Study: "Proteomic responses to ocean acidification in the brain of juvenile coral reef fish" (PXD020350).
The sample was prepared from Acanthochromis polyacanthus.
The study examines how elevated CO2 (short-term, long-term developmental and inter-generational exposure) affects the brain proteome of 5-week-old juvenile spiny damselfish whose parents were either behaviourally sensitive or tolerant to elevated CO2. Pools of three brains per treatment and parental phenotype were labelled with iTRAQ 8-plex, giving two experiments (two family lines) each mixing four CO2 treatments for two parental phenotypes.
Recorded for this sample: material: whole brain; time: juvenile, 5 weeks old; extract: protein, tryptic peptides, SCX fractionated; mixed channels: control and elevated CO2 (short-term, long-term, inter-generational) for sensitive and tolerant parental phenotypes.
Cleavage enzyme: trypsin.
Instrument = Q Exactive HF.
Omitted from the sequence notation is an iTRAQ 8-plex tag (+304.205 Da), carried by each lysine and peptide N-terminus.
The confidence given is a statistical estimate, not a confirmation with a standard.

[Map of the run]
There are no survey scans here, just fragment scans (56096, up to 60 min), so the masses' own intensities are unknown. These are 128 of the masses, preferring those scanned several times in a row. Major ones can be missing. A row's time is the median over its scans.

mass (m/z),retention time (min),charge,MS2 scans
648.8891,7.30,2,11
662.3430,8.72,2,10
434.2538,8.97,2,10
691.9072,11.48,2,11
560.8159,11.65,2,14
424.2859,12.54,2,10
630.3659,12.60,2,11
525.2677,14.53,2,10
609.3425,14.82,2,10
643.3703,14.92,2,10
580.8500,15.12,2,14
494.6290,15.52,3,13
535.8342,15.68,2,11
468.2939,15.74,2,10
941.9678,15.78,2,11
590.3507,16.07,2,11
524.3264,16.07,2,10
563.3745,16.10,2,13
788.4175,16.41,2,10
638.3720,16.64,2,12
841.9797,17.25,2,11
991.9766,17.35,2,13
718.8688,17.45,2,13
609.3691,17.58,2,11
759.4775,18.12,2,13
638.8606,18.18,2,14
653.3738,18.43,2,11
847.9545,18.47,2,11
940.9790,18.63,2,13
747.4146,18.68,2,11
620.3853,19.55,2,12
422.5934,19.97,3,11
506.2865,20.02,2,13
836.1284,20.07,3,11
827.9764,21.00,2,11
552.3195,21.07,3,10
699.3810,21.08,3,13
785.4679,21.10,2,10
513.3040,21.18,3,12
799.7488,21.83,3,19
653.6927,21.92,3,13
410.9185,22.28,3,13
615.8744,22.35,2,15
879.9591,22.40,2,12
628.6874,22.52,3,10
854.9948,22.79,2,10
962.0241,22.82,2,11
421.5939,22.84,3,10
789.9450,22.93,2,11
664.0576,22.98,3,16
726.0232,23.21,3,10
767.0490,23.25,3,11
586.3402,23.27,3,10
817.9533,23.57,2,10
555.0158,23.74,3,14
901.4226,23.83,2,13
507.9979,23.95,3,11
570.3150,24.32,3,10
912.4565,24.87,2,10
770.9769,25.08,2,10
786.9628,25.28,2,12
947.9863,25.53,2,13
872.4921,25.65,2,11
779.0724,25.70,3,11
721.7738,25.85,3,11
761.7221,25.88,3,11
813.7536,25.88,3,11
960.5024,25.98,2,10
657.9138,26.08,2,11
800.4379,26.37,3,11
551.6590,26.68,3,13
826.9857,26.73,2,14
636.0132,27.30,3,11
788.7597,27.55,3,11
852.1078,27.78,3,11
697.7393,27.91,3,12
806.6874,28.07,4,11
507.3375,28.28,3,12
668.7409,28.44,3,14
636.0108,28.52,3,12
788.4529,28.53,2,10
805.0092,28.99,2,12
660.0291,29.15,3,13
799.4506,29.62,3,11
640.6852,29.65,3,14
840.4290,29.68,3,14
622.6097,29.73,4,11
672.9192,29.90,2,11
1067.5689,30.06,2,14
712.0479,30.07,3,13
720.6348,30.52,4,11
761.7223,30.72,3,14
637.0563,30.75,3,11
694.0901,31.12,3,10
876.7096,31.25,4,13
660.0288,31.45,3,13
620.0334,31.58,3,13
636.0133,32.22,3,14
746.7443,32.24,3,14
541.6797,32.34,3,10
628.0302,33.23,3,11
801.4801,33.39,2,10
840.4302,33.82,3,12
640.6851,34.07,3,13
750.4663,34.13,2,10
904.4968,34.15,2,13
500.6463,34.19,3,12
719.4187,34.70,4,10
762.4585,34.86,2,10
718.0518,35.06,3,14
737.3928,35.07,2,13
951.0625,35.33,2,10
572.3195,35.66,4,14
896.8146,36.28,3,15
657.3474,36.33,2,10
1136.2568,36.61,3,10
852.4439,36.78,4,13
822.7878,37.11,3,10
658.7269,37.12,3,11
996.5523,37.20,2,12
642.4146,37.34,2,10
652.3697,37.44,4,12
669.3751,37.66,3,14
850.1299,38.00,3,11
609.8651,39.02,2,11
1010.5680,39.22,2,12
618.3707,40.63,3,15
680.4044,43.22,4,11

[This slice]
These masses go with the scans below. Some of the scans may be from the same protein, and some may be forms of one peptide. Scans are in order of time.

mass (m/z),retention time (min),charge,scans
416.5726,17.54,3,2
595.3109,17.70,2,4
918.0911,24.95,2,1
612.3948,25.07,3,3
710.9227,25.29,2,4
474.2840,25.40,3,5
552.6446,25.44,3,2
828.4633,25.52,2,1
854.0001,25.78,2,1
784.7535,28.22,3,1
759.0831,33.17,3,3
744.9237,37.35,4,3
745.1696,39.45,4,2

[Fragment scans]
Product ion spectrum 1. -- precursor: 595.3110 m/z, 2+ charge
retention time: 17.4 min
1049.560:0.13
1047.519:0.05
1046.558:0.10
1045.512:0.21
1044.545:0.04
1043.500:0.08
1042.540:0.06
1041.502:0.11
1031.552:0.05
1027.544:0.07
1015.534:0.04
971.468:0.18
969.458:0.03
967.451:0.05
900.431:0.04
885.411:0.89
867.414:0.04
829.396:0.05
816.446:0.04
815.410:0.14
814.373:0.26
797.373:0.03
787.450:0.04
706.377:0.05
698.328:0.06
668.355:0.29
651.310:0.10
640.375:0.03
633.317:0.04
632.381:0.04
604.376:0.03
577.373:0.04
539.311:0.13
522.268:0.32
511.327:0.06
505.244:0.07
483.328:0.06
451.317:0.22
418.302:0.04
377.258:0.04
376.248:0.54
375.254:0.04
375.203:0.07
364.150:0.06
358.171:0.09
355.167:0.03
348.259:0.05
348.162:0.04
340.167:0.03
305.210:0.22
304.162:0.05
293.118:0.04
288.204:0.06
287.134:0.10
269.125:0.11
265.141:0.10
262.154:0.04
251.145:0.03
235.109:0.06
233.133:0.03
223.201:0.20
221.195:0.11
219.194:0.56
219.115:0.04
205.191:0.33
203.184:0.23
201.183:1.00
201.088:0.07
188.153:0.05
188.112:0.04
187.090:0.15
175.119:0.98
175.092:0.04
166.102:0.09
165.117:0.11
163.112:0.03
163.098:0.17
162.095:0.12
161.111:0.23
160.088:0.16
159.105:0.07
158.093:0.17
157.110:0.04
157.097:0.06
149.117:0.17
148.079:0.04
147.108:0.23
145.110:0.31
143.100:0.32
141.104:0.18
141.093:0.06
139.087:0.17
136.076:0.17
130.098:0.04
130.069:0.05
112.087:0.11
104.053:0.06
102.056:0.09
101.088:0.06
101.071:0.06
Proposed sequence: AYEFAER
Certainty: near certain
Interpreted peaks: 175.119 -> y1, 376.248 -> b1, 522.268 -> y4, 668.355 -> b3, 814.373 -> y6, 305.210 -> tag ion, 158.093 -> y1-NH3, 136.076 -> Y immonium, 539.311 -> b2, 112.087 -> R-NH3 immonium, 651.310 -> y5, 287.134 -> y2-NH3, 358.171 -> y3-NH3, 102.056 -> E immonium, 505.244 -> y4-NH3, 375.203 -> y3, 304.162 -> y2, 348.259 -> a1, 157.110 -> y1-H2O

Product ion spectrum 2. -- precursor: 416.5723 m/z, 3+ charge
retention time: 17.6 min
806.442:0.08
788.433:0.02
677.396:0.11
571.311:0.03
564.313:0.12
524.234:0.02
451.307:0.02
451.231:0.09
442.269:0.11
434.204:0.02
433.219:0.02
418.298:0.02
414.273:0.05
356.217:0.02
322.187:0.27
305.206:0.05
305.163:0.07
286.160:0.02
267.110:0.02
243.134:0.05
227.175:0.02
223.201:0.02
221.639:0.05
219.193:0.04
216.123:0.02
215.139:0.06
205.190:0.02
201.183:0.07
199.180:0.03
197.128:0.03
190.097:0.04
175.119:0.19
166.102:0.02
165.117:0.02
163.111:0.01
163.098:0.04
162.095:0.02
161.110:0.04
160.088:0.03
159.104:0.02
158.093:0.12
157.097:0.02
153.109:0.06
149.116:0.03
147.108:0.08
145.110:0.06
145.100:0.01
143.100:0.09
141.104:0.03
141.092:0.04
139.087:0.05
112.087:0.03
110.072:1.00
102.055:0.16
Proposed sequence: HELIEFR
Certainty: near certain
Interpreted peaks: 110.072 -> H immonium, 322.187 -> y2, 175.119 -> y1, 102.055 -> E immonium, 158.093 -> y1-NH3, 564.313 -> y4, 442.269 -> b1, 677.396 -> y5, 451.231 -> y3, 806.442 -> y6, 305.163 -> y2-NH3, 215.139 -> int(EL-CO), 221.639 -> b1^2, 243.134 -> int(EL), 414.273 -> a1, 199.180 -> int(LI-CO), 571.311 -> b2, 112.087 -> R-NH3 immonium, 286.160 -> b2^2, 788.433 -> y6-H2O, 227.175 -> int(LI), 434.204 -> y3-NH3, 356.217 -> int(ELI), 433.219 -> y3-H2O

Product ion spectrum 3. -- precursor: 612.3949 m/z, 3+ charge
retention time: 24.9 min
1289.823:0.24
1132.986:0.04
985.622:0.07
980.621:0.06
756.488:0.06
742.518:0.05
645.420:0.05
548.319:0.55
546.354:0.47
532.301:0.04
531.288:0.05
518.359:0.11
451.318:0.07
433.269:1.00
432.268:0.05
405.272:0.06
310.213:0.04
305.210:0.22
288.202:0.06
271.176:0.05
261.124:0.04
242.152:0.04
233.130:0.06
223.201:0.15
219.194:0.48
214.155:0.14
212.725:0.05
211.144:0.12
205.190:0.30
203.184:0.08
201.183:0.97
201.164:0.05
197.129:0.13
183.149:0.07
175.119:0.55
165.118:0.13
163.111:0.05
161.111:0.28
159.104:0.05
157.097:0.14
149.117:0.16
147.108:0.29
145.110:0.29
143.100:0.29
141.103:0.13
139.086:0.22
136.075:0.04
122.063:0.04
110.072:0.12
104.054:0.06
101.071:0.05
Proposed sequence: QLPLVKPYLR
Certainty: near certain
Interpreted peaks: 433.269 -> b1, 548.319 -> y4, 175.119 -> y1, 546.354 -> b2, 1289.823 -> y8, 305.210 -> tag ion, 518.359 -> a2, 980.621 -> y5, 405.272 -> a1, 756.488 -> b4, 288.202 -> y2, 645.420 -> y8^2, 271.176 -> y2-NH3, 531.288 -> y4-NH3, 101.071 -> Q immonium, 310.213 -> int(PLV), 136.075 -> Y immonium

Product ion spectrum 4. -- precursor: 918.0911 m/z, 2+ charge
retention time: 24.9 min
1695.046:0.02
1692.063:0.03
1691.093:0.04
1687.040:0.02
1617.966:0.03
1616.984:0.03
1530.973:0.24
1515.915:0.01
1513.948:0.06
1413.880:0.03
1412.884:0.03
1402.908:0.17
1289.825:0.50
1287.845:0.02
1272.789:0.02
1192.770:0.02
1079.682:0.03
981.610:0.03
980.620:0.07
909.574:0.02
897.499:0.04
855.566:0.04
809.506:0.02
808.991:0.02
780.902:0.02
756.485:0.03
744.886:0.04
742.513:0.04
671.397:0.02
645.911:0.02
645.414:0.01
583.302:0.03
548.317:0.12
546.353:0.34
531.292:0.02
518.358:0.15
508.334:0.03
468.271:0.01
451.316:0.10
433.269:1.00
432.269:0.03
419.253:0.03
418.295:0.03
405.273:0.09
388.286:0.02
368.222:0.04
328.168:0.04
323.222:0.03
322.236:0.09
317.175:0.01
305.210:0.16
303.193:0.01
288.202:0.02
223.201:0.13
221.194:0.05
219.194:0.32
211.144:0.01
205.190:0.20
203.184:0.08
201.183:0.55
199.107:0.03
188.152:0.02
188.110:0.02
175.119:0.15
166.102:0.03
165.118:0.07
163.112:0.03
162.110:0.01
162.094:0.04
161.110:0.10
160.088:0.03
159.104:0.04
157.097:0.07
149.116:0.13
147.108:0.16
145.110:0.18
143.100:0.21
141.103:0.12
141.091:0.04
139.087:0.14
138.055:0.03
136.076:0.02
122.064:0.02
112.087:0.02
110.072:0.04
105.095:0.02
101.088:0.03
Same neutral mass as scan 3, at another charge and at about the same time. The peaks in common include scan 3's b2, b4, y1, y2, y4, y5, y8 and y8^2.
Proposed sequence: QLPLVKPYLR
Certainty: near certain
Interpreted peaks: 433.269 -> b1, 1289.825 -> y8, 546.353 -> b2, 1402.908 -> y9, 305.210 -> tag ion, 518.358 -> a2, 175.119 -> y1, 548.317 -> y4, 405.273 -> a1, 980.620 -> y5, 742.513 -> int(PLVK), 855.566 -> b5, 756.485 -> b4, 1079.682 -> y6, 1272.789 -> y8-NH3, 136.076 -> Y immonium, 531.292 -> y4-NH3, 288.202 -> y2, 1287.845 -> b6, 645.911 -> y8^2+i, 909.574 -> prec-NH3^2, 1192.770 -> y7, 112.087 -> R-NH3 immonium, 645.414 -> y8^2, 211.144 -> int(LP)

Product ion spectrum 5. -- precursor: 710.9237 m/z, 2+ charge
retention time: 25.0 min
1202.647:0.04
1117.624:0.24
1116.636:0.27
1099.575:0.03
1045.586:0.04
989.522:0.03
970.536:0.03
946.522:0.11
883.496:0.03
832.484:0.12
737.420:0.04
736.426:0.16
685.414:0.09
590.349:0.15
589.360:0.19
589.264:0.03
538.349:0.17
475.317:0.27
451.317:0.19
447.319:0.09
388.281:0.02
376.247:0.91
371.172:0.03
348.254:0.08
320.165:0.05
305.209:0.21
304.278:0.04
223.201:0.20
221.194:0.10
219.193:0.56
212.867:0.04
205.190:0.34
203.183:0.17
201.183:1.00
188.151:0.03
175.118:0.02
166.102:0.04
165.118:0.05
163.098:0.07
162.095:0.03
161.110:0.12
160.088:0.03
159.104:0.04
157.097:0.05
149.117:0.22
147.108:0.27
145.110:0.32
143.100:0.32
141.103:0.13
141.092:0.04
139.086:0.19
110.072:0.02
Proposed sequence: AVNFFSK
Certainty: near certain
Interpreted peaks: 376.247 -> b1, 475.317 -> b2, 305.209 -> tag ion, 451.317 -> y1, 589.360 -> b3, 538.349 -> y2, 736.426 -> b4, 832.484 -> y4, 946.522 -> y5, 685.414 -> y3, 447.319 -> a2, 348.254 -> a1, 1045.586 -> y6, 883.496 -> b5, 970.536 -> b6

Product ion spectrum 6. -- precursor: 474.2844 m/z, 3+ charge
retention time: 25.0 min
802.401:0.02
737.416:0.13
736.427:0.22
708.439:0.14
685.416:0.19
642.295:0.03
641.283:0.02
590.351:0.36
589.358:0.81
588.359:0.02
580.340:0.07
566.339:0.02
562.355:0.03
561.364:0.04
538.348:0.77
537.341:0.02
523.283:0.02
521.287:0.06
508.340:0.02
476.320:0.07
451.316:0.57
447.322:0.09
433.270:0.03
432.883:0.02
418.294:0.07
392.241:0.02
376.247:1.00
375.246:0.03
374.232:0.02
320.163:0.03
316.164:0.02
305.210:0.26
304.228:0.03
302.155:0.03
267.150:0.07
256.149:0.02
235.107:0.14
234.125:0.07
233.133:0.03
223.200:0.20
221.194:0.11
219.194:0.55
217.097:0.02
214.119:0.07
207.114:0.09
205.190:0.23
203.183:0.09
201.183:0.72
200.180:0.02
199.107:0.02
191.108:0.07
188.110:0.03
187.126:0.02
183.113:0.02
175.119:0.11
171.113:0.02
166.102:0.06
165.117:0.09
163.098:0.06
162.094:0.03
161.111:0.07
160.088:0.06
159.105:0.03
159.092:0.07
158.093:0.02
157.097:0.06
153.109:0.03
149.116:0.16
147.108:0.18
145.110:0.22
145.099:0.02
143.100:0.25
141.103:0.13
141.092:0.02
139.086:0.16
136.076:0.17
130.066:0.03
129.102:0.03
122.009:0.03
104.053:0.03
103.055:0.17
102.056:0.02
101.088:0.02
Same neutral mass as scan 5, in a different charge state and at about the same time. Shared peaks include scan 5's b1, b3, b4, y1, y2 and y3.
Proposed sequence: AVNFFSK
Certainty: very likely
Interpreted peaks: 376.247 -> b1, 589.358 -> b3, 538.348 -> y2, 451.316 -> y1, 305.210 -> tag ion, 736.427 -> b4, 685.416 -> y3, 447.322 -> a2, 561.364 -> a3

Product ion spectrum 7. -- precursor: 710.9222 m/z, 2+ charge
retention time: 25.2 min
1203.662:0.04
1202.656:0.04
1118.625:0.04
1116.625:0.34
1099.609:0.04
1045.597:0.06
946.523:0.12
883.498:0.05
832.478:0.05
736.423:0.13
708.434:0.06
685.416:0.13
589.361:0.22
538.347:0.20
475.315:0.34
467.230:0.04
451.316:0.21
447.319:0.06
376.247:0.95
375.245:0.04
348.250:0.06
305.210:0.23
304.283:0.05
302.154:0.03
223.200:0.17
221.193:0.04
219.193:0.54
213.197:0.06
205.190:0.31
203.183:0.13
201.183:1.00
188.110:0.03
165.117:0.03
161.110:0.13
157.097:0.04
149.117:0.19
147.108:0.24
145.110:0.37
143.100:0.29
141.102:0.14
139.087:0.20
Same neutral mass as scan 6, at another charge and at about the same time. Recurring here: that scan's b1, b3, b4, y1, y2 and y3.
Proposed sequence: AVNFFSK
Certainty: near certain
Interpreted peaks: 376.247 -> b1, 475.315 -> b2, 305.210 -> tag ion, 589.361 -> b3, 451.316 -> y1, 538.347 -> y2, 685.416 -> y3, 736.423 -> b4, 946.523 -> y5, 447.319 -> a2, 1045.597 -> y6, 708.434 -> a4, 348.250 -> a1, 832.478 -> y4, 883.498 -> b5

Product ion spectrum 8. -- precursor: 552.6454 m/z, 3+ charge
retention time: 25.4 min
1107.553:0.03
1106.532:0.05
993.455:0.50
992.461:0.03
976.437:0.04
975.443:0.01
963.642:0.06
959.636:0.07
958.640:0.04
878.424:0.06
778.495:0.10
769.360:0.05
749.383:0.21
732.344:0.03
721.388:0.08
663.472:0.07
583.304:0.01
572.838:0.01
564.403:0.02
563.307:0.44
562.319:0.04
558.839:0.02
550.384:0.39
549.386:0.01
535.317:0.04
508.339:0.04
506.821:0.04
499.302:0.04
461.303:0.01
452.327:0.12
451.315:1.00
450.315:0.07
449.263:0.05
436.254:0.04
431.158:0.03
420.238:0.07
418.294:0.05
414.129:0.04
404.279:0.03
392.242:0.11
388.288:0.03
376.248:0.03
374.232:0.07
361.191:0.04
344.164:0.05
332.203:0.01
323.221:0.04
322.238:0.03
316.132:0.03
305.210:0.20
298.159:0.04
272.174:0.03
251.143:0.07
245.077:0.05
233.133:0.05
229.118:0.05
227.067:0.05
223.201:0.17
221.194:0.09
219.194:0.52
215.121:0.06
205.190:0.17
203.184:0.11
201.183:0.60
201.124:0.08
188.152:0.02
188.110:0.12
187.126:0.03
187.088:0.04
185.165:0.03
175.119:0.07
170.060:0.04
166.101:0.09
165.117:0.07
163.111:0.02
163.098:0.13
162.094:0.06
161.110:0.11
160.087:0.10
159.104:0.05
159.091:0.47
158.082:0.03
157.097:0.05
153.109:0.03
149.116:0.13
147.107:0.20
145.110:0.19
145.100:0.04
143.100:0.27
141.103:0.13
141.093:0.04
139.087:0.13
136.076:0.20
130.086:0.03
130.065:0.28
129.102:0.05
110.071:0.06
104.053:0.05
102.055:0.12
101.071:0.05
Proposed sequence: SGNWEDLVK
Certainty: near certain
Interpreted peaks: 451.315 -> y1, 993.455 -> b6, 159.091 -> W immonium, 563.307 -> b3, 550.384 -> y2, 749.383 -> b4, 305.210 -> tag ion, 102.055 -> E immonium, 392.242 -> b1, 778.495 -> y4, 721.388 -> a4, 663.472 -> y3, 878.424 -> b5, 1106.532 -> b7, 449.263 -> b2, 535.317 -> a3, 975.443 -> b6-H2O

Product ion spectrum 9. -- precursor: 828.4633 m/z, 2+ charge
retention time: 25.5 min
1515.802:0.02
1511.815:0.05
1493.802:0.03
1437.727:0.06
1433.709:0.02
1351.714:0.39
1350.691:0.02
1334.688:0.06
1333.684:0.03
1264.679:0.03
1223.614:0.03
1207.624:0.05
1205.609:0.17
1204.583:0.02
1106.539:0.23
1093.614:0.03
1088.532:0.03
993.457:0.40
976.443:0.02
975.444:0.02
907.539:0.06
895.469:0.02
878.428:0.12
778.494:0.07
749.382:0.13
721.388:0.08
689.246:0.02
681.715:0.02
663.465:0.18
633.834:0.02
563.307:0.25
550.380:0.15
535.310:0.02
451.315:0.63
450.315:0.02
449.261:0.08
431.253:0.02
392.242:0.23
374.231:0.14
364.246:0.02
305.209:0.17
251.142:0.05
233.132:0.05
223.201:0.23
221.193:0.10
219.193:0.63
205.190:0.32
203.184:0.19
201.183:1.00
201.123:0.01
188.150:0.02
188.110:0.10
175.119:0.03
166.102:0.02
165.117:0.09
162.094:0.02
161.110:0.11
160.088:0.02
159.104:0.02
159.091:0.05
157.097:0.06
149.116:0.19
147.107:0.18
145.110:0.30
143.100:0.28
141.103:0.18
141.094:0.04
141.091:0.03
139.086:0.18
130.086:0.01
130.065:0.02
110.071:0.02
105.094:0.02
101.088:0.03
Same neutral mass as scan 8, at another charge and at about the same time. The peaks in common include scan 8's b4, b5, b6, b7, y1, y2, y3 and y4.
Proposed sequence: SGNWEDLVK
Certainty: near certain
Interpreted peaks: 451.315 -> y1, 993.457 -> b6, 563.307 -> b3, 1106.539 -> b7, 392.242 -> b1, 663.465 -> y3, 1205.609 -> b8, 305.209 -> tag ion, 550.380 -> y2, 749.382 -> b4, 878.428 -> b5, 721.388 -> a4, 449.261 -> b2, 778.494 -> y4, 907.539 -> y5, 159.091 -> W immonium, 1093.614 -> y6, 1088.532 -> b7-H2O, 1264.679 -> y8, 976.443 -> b6-NH3, 535.310 -> a3, 975.444 -> b6-H2O, 431.253 -> b2-H2O, 364.246 -> a1

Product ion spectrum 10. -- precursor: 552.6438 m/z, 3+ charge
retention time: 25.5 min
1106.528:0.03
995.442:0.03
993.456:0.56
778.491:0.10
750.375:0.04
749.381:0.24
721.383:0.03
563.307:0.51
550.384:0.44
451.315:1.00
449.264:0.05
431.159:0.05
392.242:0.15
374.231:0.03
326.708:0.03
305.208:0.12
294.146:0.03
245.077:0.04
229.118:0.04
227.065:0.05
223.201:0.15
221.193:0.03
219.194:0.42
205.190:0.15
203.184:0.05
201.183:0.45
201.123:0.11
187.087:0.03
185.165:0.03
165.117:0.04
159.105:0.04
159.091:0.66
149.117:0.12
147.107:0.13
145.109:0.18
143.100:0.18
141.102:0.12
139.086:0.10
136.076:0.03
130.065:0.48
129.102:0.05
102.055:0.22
The same neutral mass as scan 9, in a different charge state and at about the same time. The peaks in common include scan 9's b2, b3, b4, b6, b7, y1, y2 and y4.
Proposed sequence: SGNWEDLVK
Certainty: near certain
Interpreted peaks: 451.315 -> y1, 159.091 -> W immonium, 993.456 -> b6, 563.307 -> b3, 550.384 -> y2, 749.381 -> b4, 102.055 -> E immonium, 392.242 -> b1, 305.208 -> tag ion, 201.123 -> int(DL-CO), 778.491 -> y4, 449.264 -> b2, 227.065 -> int(ED-H2O), 245.077 -> int(ED), 229.118 -> int(DL), 721.383 -> a4, 1106.528 -> b7

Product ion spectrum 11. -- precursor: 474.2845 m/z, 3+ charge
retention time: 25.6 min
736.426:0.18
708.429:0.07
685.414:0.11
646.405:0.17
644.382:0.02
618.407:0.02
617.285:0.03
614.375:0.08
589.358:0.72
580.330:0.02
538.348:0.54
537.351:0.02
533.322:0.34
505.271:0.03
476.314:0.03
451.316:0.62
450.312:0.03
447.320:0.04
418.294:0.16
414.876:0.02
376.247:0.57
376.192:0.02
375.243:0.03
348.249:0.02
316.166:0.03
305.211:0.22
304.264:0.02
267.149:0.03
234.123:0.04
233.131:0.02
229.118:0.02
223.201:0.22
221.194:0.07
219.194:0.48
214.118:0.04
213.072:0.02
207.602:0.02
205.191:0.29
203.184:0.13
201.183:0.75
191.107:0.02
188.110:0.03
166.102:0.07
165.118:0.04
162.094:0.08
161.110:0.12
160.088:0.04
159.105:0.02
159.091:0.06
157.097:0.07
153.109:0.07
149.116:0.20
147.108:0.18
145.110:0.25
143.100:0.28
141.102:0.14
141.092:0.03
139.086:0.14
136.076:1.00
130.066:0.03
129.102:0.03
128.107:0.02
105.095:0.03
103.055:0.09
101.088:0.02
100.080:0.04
The same precursor as scan 6. Recurring here: that scan's b1, b3, b4, y1, y2 and y3.
Proposed sequence: AVNFFSK
Certainty: very likely
Interpreted peaks: 589.358 -> b3, 451.316 -> y1, 376.247 -> b1, 538.348 -> y2, 305.211 -> tag ion, 736.426 -> b4, 685.414 -> y3, 708.429 -> a4, 447.320 -> a2, 348.249 -> a1

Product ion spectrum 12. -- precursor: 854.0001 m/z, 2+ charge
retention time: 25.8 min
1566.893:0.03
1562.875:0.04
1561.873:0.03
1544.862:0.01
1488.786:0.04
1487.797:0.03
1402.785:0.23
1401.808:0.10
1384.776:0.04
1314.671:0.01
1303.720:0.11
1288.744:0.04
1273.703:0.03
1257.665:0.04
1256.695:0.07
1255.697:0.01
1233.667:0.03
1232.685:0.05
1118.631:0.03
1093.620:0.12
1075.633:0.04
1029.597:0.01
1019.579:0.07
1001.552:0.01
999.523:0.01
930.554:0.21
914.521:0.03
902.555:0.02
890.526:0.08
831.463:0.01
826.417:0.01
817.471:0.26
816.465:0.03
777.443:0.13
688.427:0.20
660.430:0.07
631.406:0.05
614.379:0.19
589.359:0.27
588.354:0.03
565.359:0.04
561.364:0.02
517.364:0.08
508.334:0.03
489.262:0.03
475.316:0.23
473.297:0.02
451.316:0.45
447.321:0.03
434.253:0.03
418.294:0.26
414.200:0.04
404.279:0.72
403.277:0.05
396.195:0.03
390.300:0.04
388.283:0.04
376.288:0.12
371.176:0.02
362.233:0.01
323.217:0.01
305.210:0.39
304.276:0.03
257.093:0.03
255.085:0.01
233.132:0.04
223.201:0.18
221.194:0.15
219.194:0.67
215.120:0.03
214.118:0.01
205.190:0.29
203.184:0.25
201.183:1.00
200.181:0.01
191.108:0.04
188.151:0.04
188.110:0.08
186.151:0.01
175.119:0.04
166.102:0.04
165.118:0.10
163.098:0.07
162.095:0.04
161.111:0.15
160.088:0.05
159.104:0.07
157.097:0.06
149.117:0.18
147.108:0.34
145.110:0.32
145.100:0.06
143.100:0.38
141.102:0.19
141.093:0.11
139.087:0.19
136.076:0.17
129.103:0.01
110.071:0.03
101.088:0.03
Proposed sequence: VANVELYYK
Certainty: near certain
Interpreted peaks: 404.279 -> b1, 451.316 -> y1, 305.210 -> tag ion, 589.359 -> b3, 817.471 -> b5, 475.316 -> b2, 930.554 -> b6, 688.427 -> b4, 614.379 -> y2, 136.076 -> Y immonium, 777.443 -> y3, 1093.620 -> b7, 376.288 -> a1, 1303.720 -> y8, 890.526 -> y4, 660.430 -> a4, 1019.579 -> y5, 1232.685 -> y7, 414.200 -> int(ANVE), 447.321 -> a2, 1118.631 -> y6, 902.555 -> a6, 561.364 -> a3, 1001.552 -> y5-H2O

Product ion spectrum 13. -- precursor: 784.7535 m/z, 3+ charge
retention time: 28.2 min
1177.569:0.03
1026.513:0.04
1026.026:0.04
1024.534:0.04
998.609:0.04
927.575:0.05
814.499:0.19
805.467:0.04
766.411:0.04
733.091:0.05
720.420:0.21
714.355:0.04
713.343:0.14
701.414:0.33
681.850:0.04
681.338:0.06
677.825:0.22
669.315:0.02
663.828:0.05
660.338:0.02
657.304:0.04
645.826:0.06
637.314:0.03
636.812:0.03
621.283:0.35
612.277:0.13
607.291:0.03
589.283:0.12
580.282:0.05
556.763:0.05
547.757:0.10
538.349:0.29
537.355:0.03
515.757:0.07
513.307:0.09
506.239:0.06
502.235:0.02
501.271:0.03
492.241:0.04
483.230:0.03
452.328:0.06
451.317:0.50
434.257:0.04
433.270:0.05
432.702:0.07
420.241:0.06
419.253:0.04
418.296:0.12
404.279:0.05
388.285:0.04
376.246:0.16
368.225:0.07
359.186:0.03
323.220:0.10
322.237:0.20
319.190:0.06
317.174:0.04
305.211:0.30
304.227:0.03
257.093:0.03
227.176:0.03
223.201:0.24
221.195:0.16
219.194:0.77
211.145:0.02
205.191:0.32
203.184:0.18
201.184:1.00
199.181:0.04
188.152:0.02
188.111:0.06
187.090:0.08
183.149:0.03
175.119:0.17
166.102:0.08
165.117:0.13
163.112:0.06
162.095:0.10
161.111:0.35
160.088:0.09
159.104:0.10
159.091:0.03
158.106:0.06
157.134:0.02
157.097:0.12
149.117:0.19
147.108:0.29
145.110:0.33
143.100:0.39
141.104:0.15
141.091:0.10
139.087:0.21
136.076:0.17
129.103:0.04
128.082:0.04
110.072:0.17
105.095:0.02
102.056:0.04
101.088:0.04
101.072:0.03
Proposed sequence: AHM[Oxidation]GM[Oxidation]FTELAILYSK
Certainty: near certain
Interpreted peaks: 451.317 -> y1, 621.283 -> b8^2, 701.414 -> y3, 305.211 -> tag ion, 538.349 -> y2, 677.825 -> b9^2, 814.499 -> y4, 136.076 -> Y immonium, 110.072 -> H immonium, 376.246 -> b1, 713.343 -> b10^2, 612.277 -> b8-H2O^2, 547.757 -> b7-H2O^2, 513.307 -> b2, 432.702 -> b5^2, 506.239 -> b6^2, 556.763 -> b7^2, 927.575 -> y5, 998.609 -> y6, 102.056 -> E immonium, 359.186 -> b4^2, 660.338 -> b3

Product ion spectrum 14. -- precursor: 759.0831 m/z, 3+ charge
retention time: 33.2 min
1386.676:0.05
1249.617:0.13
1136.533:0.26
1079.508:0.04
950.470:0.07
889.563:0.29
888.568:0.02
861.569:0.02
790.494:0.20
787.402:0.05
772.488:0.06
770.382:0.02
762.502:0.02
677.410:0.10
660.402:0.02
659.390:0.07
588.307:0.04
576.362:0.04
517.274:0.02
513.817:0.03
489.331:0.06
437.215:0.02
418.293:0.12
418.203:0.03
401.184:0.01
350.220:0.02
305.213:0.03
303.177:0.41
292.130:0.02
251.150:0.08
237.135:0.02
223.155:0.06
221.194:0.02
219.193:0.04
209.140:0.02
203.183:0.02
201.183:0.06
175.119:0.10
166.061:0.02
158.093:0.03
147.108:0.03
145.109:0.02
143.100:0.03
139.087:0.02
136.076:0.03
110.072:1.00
Proposed sequence: LASTLVHLGEYQAAVDGAR
Certainty: near certain
Interpreted peaks: 110.072 -> H immonium, 303.177 -> y3, 889.563 -> b6, 1136.533 -> y11, 790.494 -> b5, 1249.617 -> y12, 418.293 -> b1, 175.119 -> y1, 677.410 -> b4, 251.150 -> int(HL), 950.470 -> y9, 772.488 -> b5-H2O, 223.155 -> int(HL-CO), 489.331 -> b2, 787.402 -> y8, 1386.676 -> y13, 588.307 -> y6, 576.362 -> b3, 1079.508 -> y10, 418.203 -> y4, 305.213 -> tag ion, 158.093 -> y1-NH3, 513.817 -> b7^2, 136.076 -> Y immonium, 237.135 -> int(VH), 770.382 -> y8-NH3, 437.215 -> int(HLGE), 350.220 -> int(LVH), 292.130 -> int(YQ), 762.502 -> a5, 517.274 -> y5, 861.569 -> a6, 209.140 -> int(VH-CO), 401.184 -> y4-NH3

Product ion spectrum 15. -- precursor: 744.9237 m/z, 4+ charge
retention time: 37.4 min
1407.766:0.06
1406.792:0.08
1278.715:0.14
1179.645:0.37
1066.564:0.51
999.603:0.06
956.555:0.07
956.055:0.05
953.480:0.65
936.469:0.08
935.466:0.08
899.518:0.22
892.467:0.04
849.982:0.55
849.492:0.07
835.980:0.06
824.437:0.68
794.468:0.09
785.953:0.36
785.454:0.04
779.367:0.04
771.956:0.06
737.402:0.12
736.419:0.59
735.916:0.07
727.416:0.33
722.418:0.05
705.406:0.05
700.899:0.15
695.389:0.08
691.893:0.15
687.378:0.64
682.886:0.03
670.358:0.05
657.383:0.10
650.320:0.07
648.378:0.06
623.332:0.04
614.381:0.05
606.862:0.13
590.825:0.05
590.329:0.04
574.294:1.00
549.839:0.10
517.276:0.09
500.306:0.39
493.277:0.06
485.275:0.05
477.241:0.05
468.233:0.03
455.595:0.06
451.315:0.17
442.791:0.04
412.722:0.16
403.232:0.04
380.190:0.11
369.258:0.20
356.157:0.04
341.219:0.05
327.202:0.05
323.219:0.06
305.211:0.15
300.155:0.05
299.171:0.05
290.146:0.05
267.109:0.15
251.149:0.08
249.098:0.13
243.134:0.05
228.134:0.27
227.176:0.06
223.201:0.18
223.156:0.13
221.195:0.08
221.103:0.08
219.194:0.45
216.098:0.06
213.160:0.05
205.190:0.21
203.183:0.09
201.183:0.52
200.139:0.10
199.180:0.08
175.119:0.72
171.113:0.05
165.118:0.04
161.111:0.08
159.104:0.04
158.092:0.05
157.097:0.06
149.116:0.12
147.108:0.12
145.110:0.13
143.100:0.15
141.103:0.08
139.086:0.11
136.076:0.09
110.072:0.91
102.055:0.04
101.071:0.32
Proposed sequence: KFDVNTSAVQVLIEHIGNLDR
Certainty: near certain
Interpreted peaks: 574.294 -> y5, 110.072 -> H immonium, 175.119 -> y1, 824.437 -> y7, 953.480 -> y8, 687.378 -> y6, 736.419 -> b8^2, 849.982 -> b10^2, 1066.564 -> y9, 500.306 -> b3^2, 1179.645 -> y10, 785.953 -> b9^2, 727.416 -> b8-H2O^2, 101.071 -> Q immonium, 228.134 -> int(VQ), 899.518 -> b11^2, 369.258 -> b1^2, 412.722 -> y7^2, 691.893 -> b7-H2O^2, 267.109 -> int(EH), 700.899 -> b7^2, 305.211 -> tag ion, 1278.715 -> y11, 223.156 -> int(HI-CO), 249.098 -> int(EH-H2O), 606.862 -> b5^2, 380.190 -> int(IEH), 200.139 -> int(VQ-CO), 549.839 -> b4^2, 657.383 -> b6^2, 517.276 -> y4, 251.149 -> int(HI), 936.469 -> y8-H2O+i, 199.180 -> int(LI-CO), 935.466 -> y8-H2O, 956.555 -> b12^2+i, 493.277 -> int(LIEH), 999.603 -> b3, 648.378 -> b6-H2O^2, 216.098 -> int(NT), 227.176 -> int(LI), 158.092 -> y1-NH3, 171.113 -> int(AV), 590.825 -> y10^2+i, 243.134 -> int(IE), 956.055 -> b12^2, 477.241 -> y8^2, 299.171 -> int(AVQ), 327.202 -> int(VQV), 341.219 -> int(QVL), 213.160 -> int(VL), 290.146 -> y2, 670.358 -> y6-NH3, 442.791 -> b2^2, 102.055 -> E immonium, 403.232 -> y3, 590.329 -> y10^2, 468.233 -> y8-H2O^2

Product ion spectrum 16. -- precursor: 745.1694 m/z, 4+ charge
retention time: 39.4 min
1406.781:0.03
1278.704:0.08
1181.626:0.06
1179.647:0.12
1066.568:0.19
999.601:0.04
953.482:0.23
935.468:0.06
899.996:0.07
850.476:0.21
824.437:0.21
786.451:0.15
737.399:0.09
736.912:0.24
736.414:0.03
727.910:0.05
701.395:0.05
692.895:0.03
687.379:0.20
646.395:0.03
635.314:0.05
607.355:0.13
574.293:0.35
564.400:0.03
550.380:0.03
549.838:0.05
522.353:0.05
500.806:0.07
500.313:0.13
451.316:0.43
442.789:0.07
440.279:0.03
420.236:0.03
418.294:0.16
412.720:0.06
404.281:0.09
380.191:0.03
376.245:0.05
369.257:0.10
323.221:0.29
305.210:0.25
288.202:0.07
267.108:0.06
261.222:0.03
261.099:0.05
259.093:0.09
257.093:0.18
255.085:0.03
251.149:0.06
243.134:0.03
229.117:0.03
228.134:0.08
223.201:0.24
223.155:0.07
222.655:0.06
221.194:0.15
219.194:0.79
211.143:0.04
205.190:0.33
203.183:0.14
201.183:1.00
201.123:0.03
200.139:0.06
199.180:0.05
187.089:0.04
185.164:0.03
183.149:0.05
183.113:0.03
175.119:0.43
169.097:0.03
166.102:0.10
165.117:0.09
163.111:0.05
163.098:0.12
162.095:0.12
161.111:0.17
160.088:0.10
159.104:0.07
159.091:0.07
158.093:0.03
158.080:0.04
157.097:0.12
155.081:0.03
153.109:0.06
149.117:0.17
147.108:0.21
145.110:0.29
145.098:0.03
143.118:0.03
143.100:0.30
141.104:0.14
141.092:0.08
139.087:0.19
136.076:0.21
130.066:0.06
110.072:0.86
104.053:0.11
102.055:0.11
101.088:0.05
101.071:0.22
Against scan 15, the neutral mass is about 0.98 Da heavier. Shared peaks include scan 15's y5, y6, y7, y7^2, y8, y9, y10 and y11. Moved by the same mass, divided by the ion's charge: that scan's b5^2 to 607.355, b7^2 to 701.395, b8^2 to 736.912, b9^2 to 786.451, b10^2 to 850.476.
Proposed sequence: KFDVN[Deamidated]TSAVQVLIEHIGNLDR
Certainty: near certain
Interpreted peaks: 110.072 -> H immonium, 175.119 -> y1, 574.293 -> y5, 305.210 -> tag ion, 736.912 -> b8^2, 953.482 -> y8, 101.071 -> Q immonium, 824.437 -> y7, 850.476 -> b10^2, 687.379 -> y6, 1066.568 -> y9, 786.451 -> b9^2, 607.355 -> b5^2, 500.313 -> b3^2, 1179.647 -> y10, 102.055 -> E immonium, 369.257 -> b1^2, 1278.704 -> y11, 442.789 -> b2^2, 899.996 -> b11^2, 935.468 -> y8-H2O, 412.720 -> y7^2, 701.395 -> b7^2, 727.910 -> b8-H2O^2, 549.838 -> b4^2, 999.601 -> b3, 380.191 -> int(IEH), 1406.781 -> y12, 692.895 -> b7-NH3^2, 158.093 -> y1-NH3

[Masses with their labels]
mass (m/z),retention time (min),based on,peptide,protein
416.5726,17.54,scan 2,HELIEFR,Clathrin heavy chain (A0A3Q1ERI7)
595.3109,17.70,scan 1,AYEFAER,Clathrin heavy chain (A0A3Q1ERI7)
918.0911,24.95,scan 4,QLPLVKPYLR,Clathrin heavy chain (A0A3Q1ERI7)
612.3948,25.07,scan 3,QLPLVKPYLR,Clathrin heavy chain (A0A3Q1ERI7)
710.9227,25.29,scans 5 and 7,AVNFFSK,Clathrin heavy chain (A0A3Q1ERI7)
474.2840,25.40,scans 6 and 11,AVNFFSK,Clathrin heavy chain (A0A3Q1ERI7)
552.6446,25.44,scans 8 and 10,SGNWEDLVK,Clathrin heavy chain (A0A3Q1ERI7)
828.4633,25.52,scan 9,SGNWEDLVK,Clathrin heavy chain (A0A3Q1ERI7)
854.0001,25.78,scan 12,VANVELYYK,Clathrin heavy chain (A0A3Q1ERI7)
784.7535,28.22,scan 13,AHM[Oxidation]GM[Oxidation]FTELAILYSK,Clathrin heavy chain (A0A3Q1ERI7)
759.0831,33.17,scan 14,LASTLVHLGEYQAAVDGAR,Clathrin heavy chain (A0A3Q1ERI7)
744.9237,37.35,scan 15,KFDVNTSAVQVLIEHIGNLDR,Clathrin heavy chain (A0A3Q1ERI7)
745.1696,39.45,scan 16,KFDVN[Deamidated]TSAVQVLIEHIGNLDR,Clathrin heavy chain (A0A3Q1ERI7)

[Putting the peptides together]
- Scans 1, 2, 3, 4, 5, 6, 7, 8, 9, 10, 11, 12, 13, 14, 15 and 16: 9 peptides of Clathrin heavy chain (A0A3Q1ERI7). These scans cover residues 1075-1102, 1148-1156, 1228-1246, 1313-1327, 1399-1407, 1436-1442, 1445-1454 and 1503-1509 of its 1686 residues.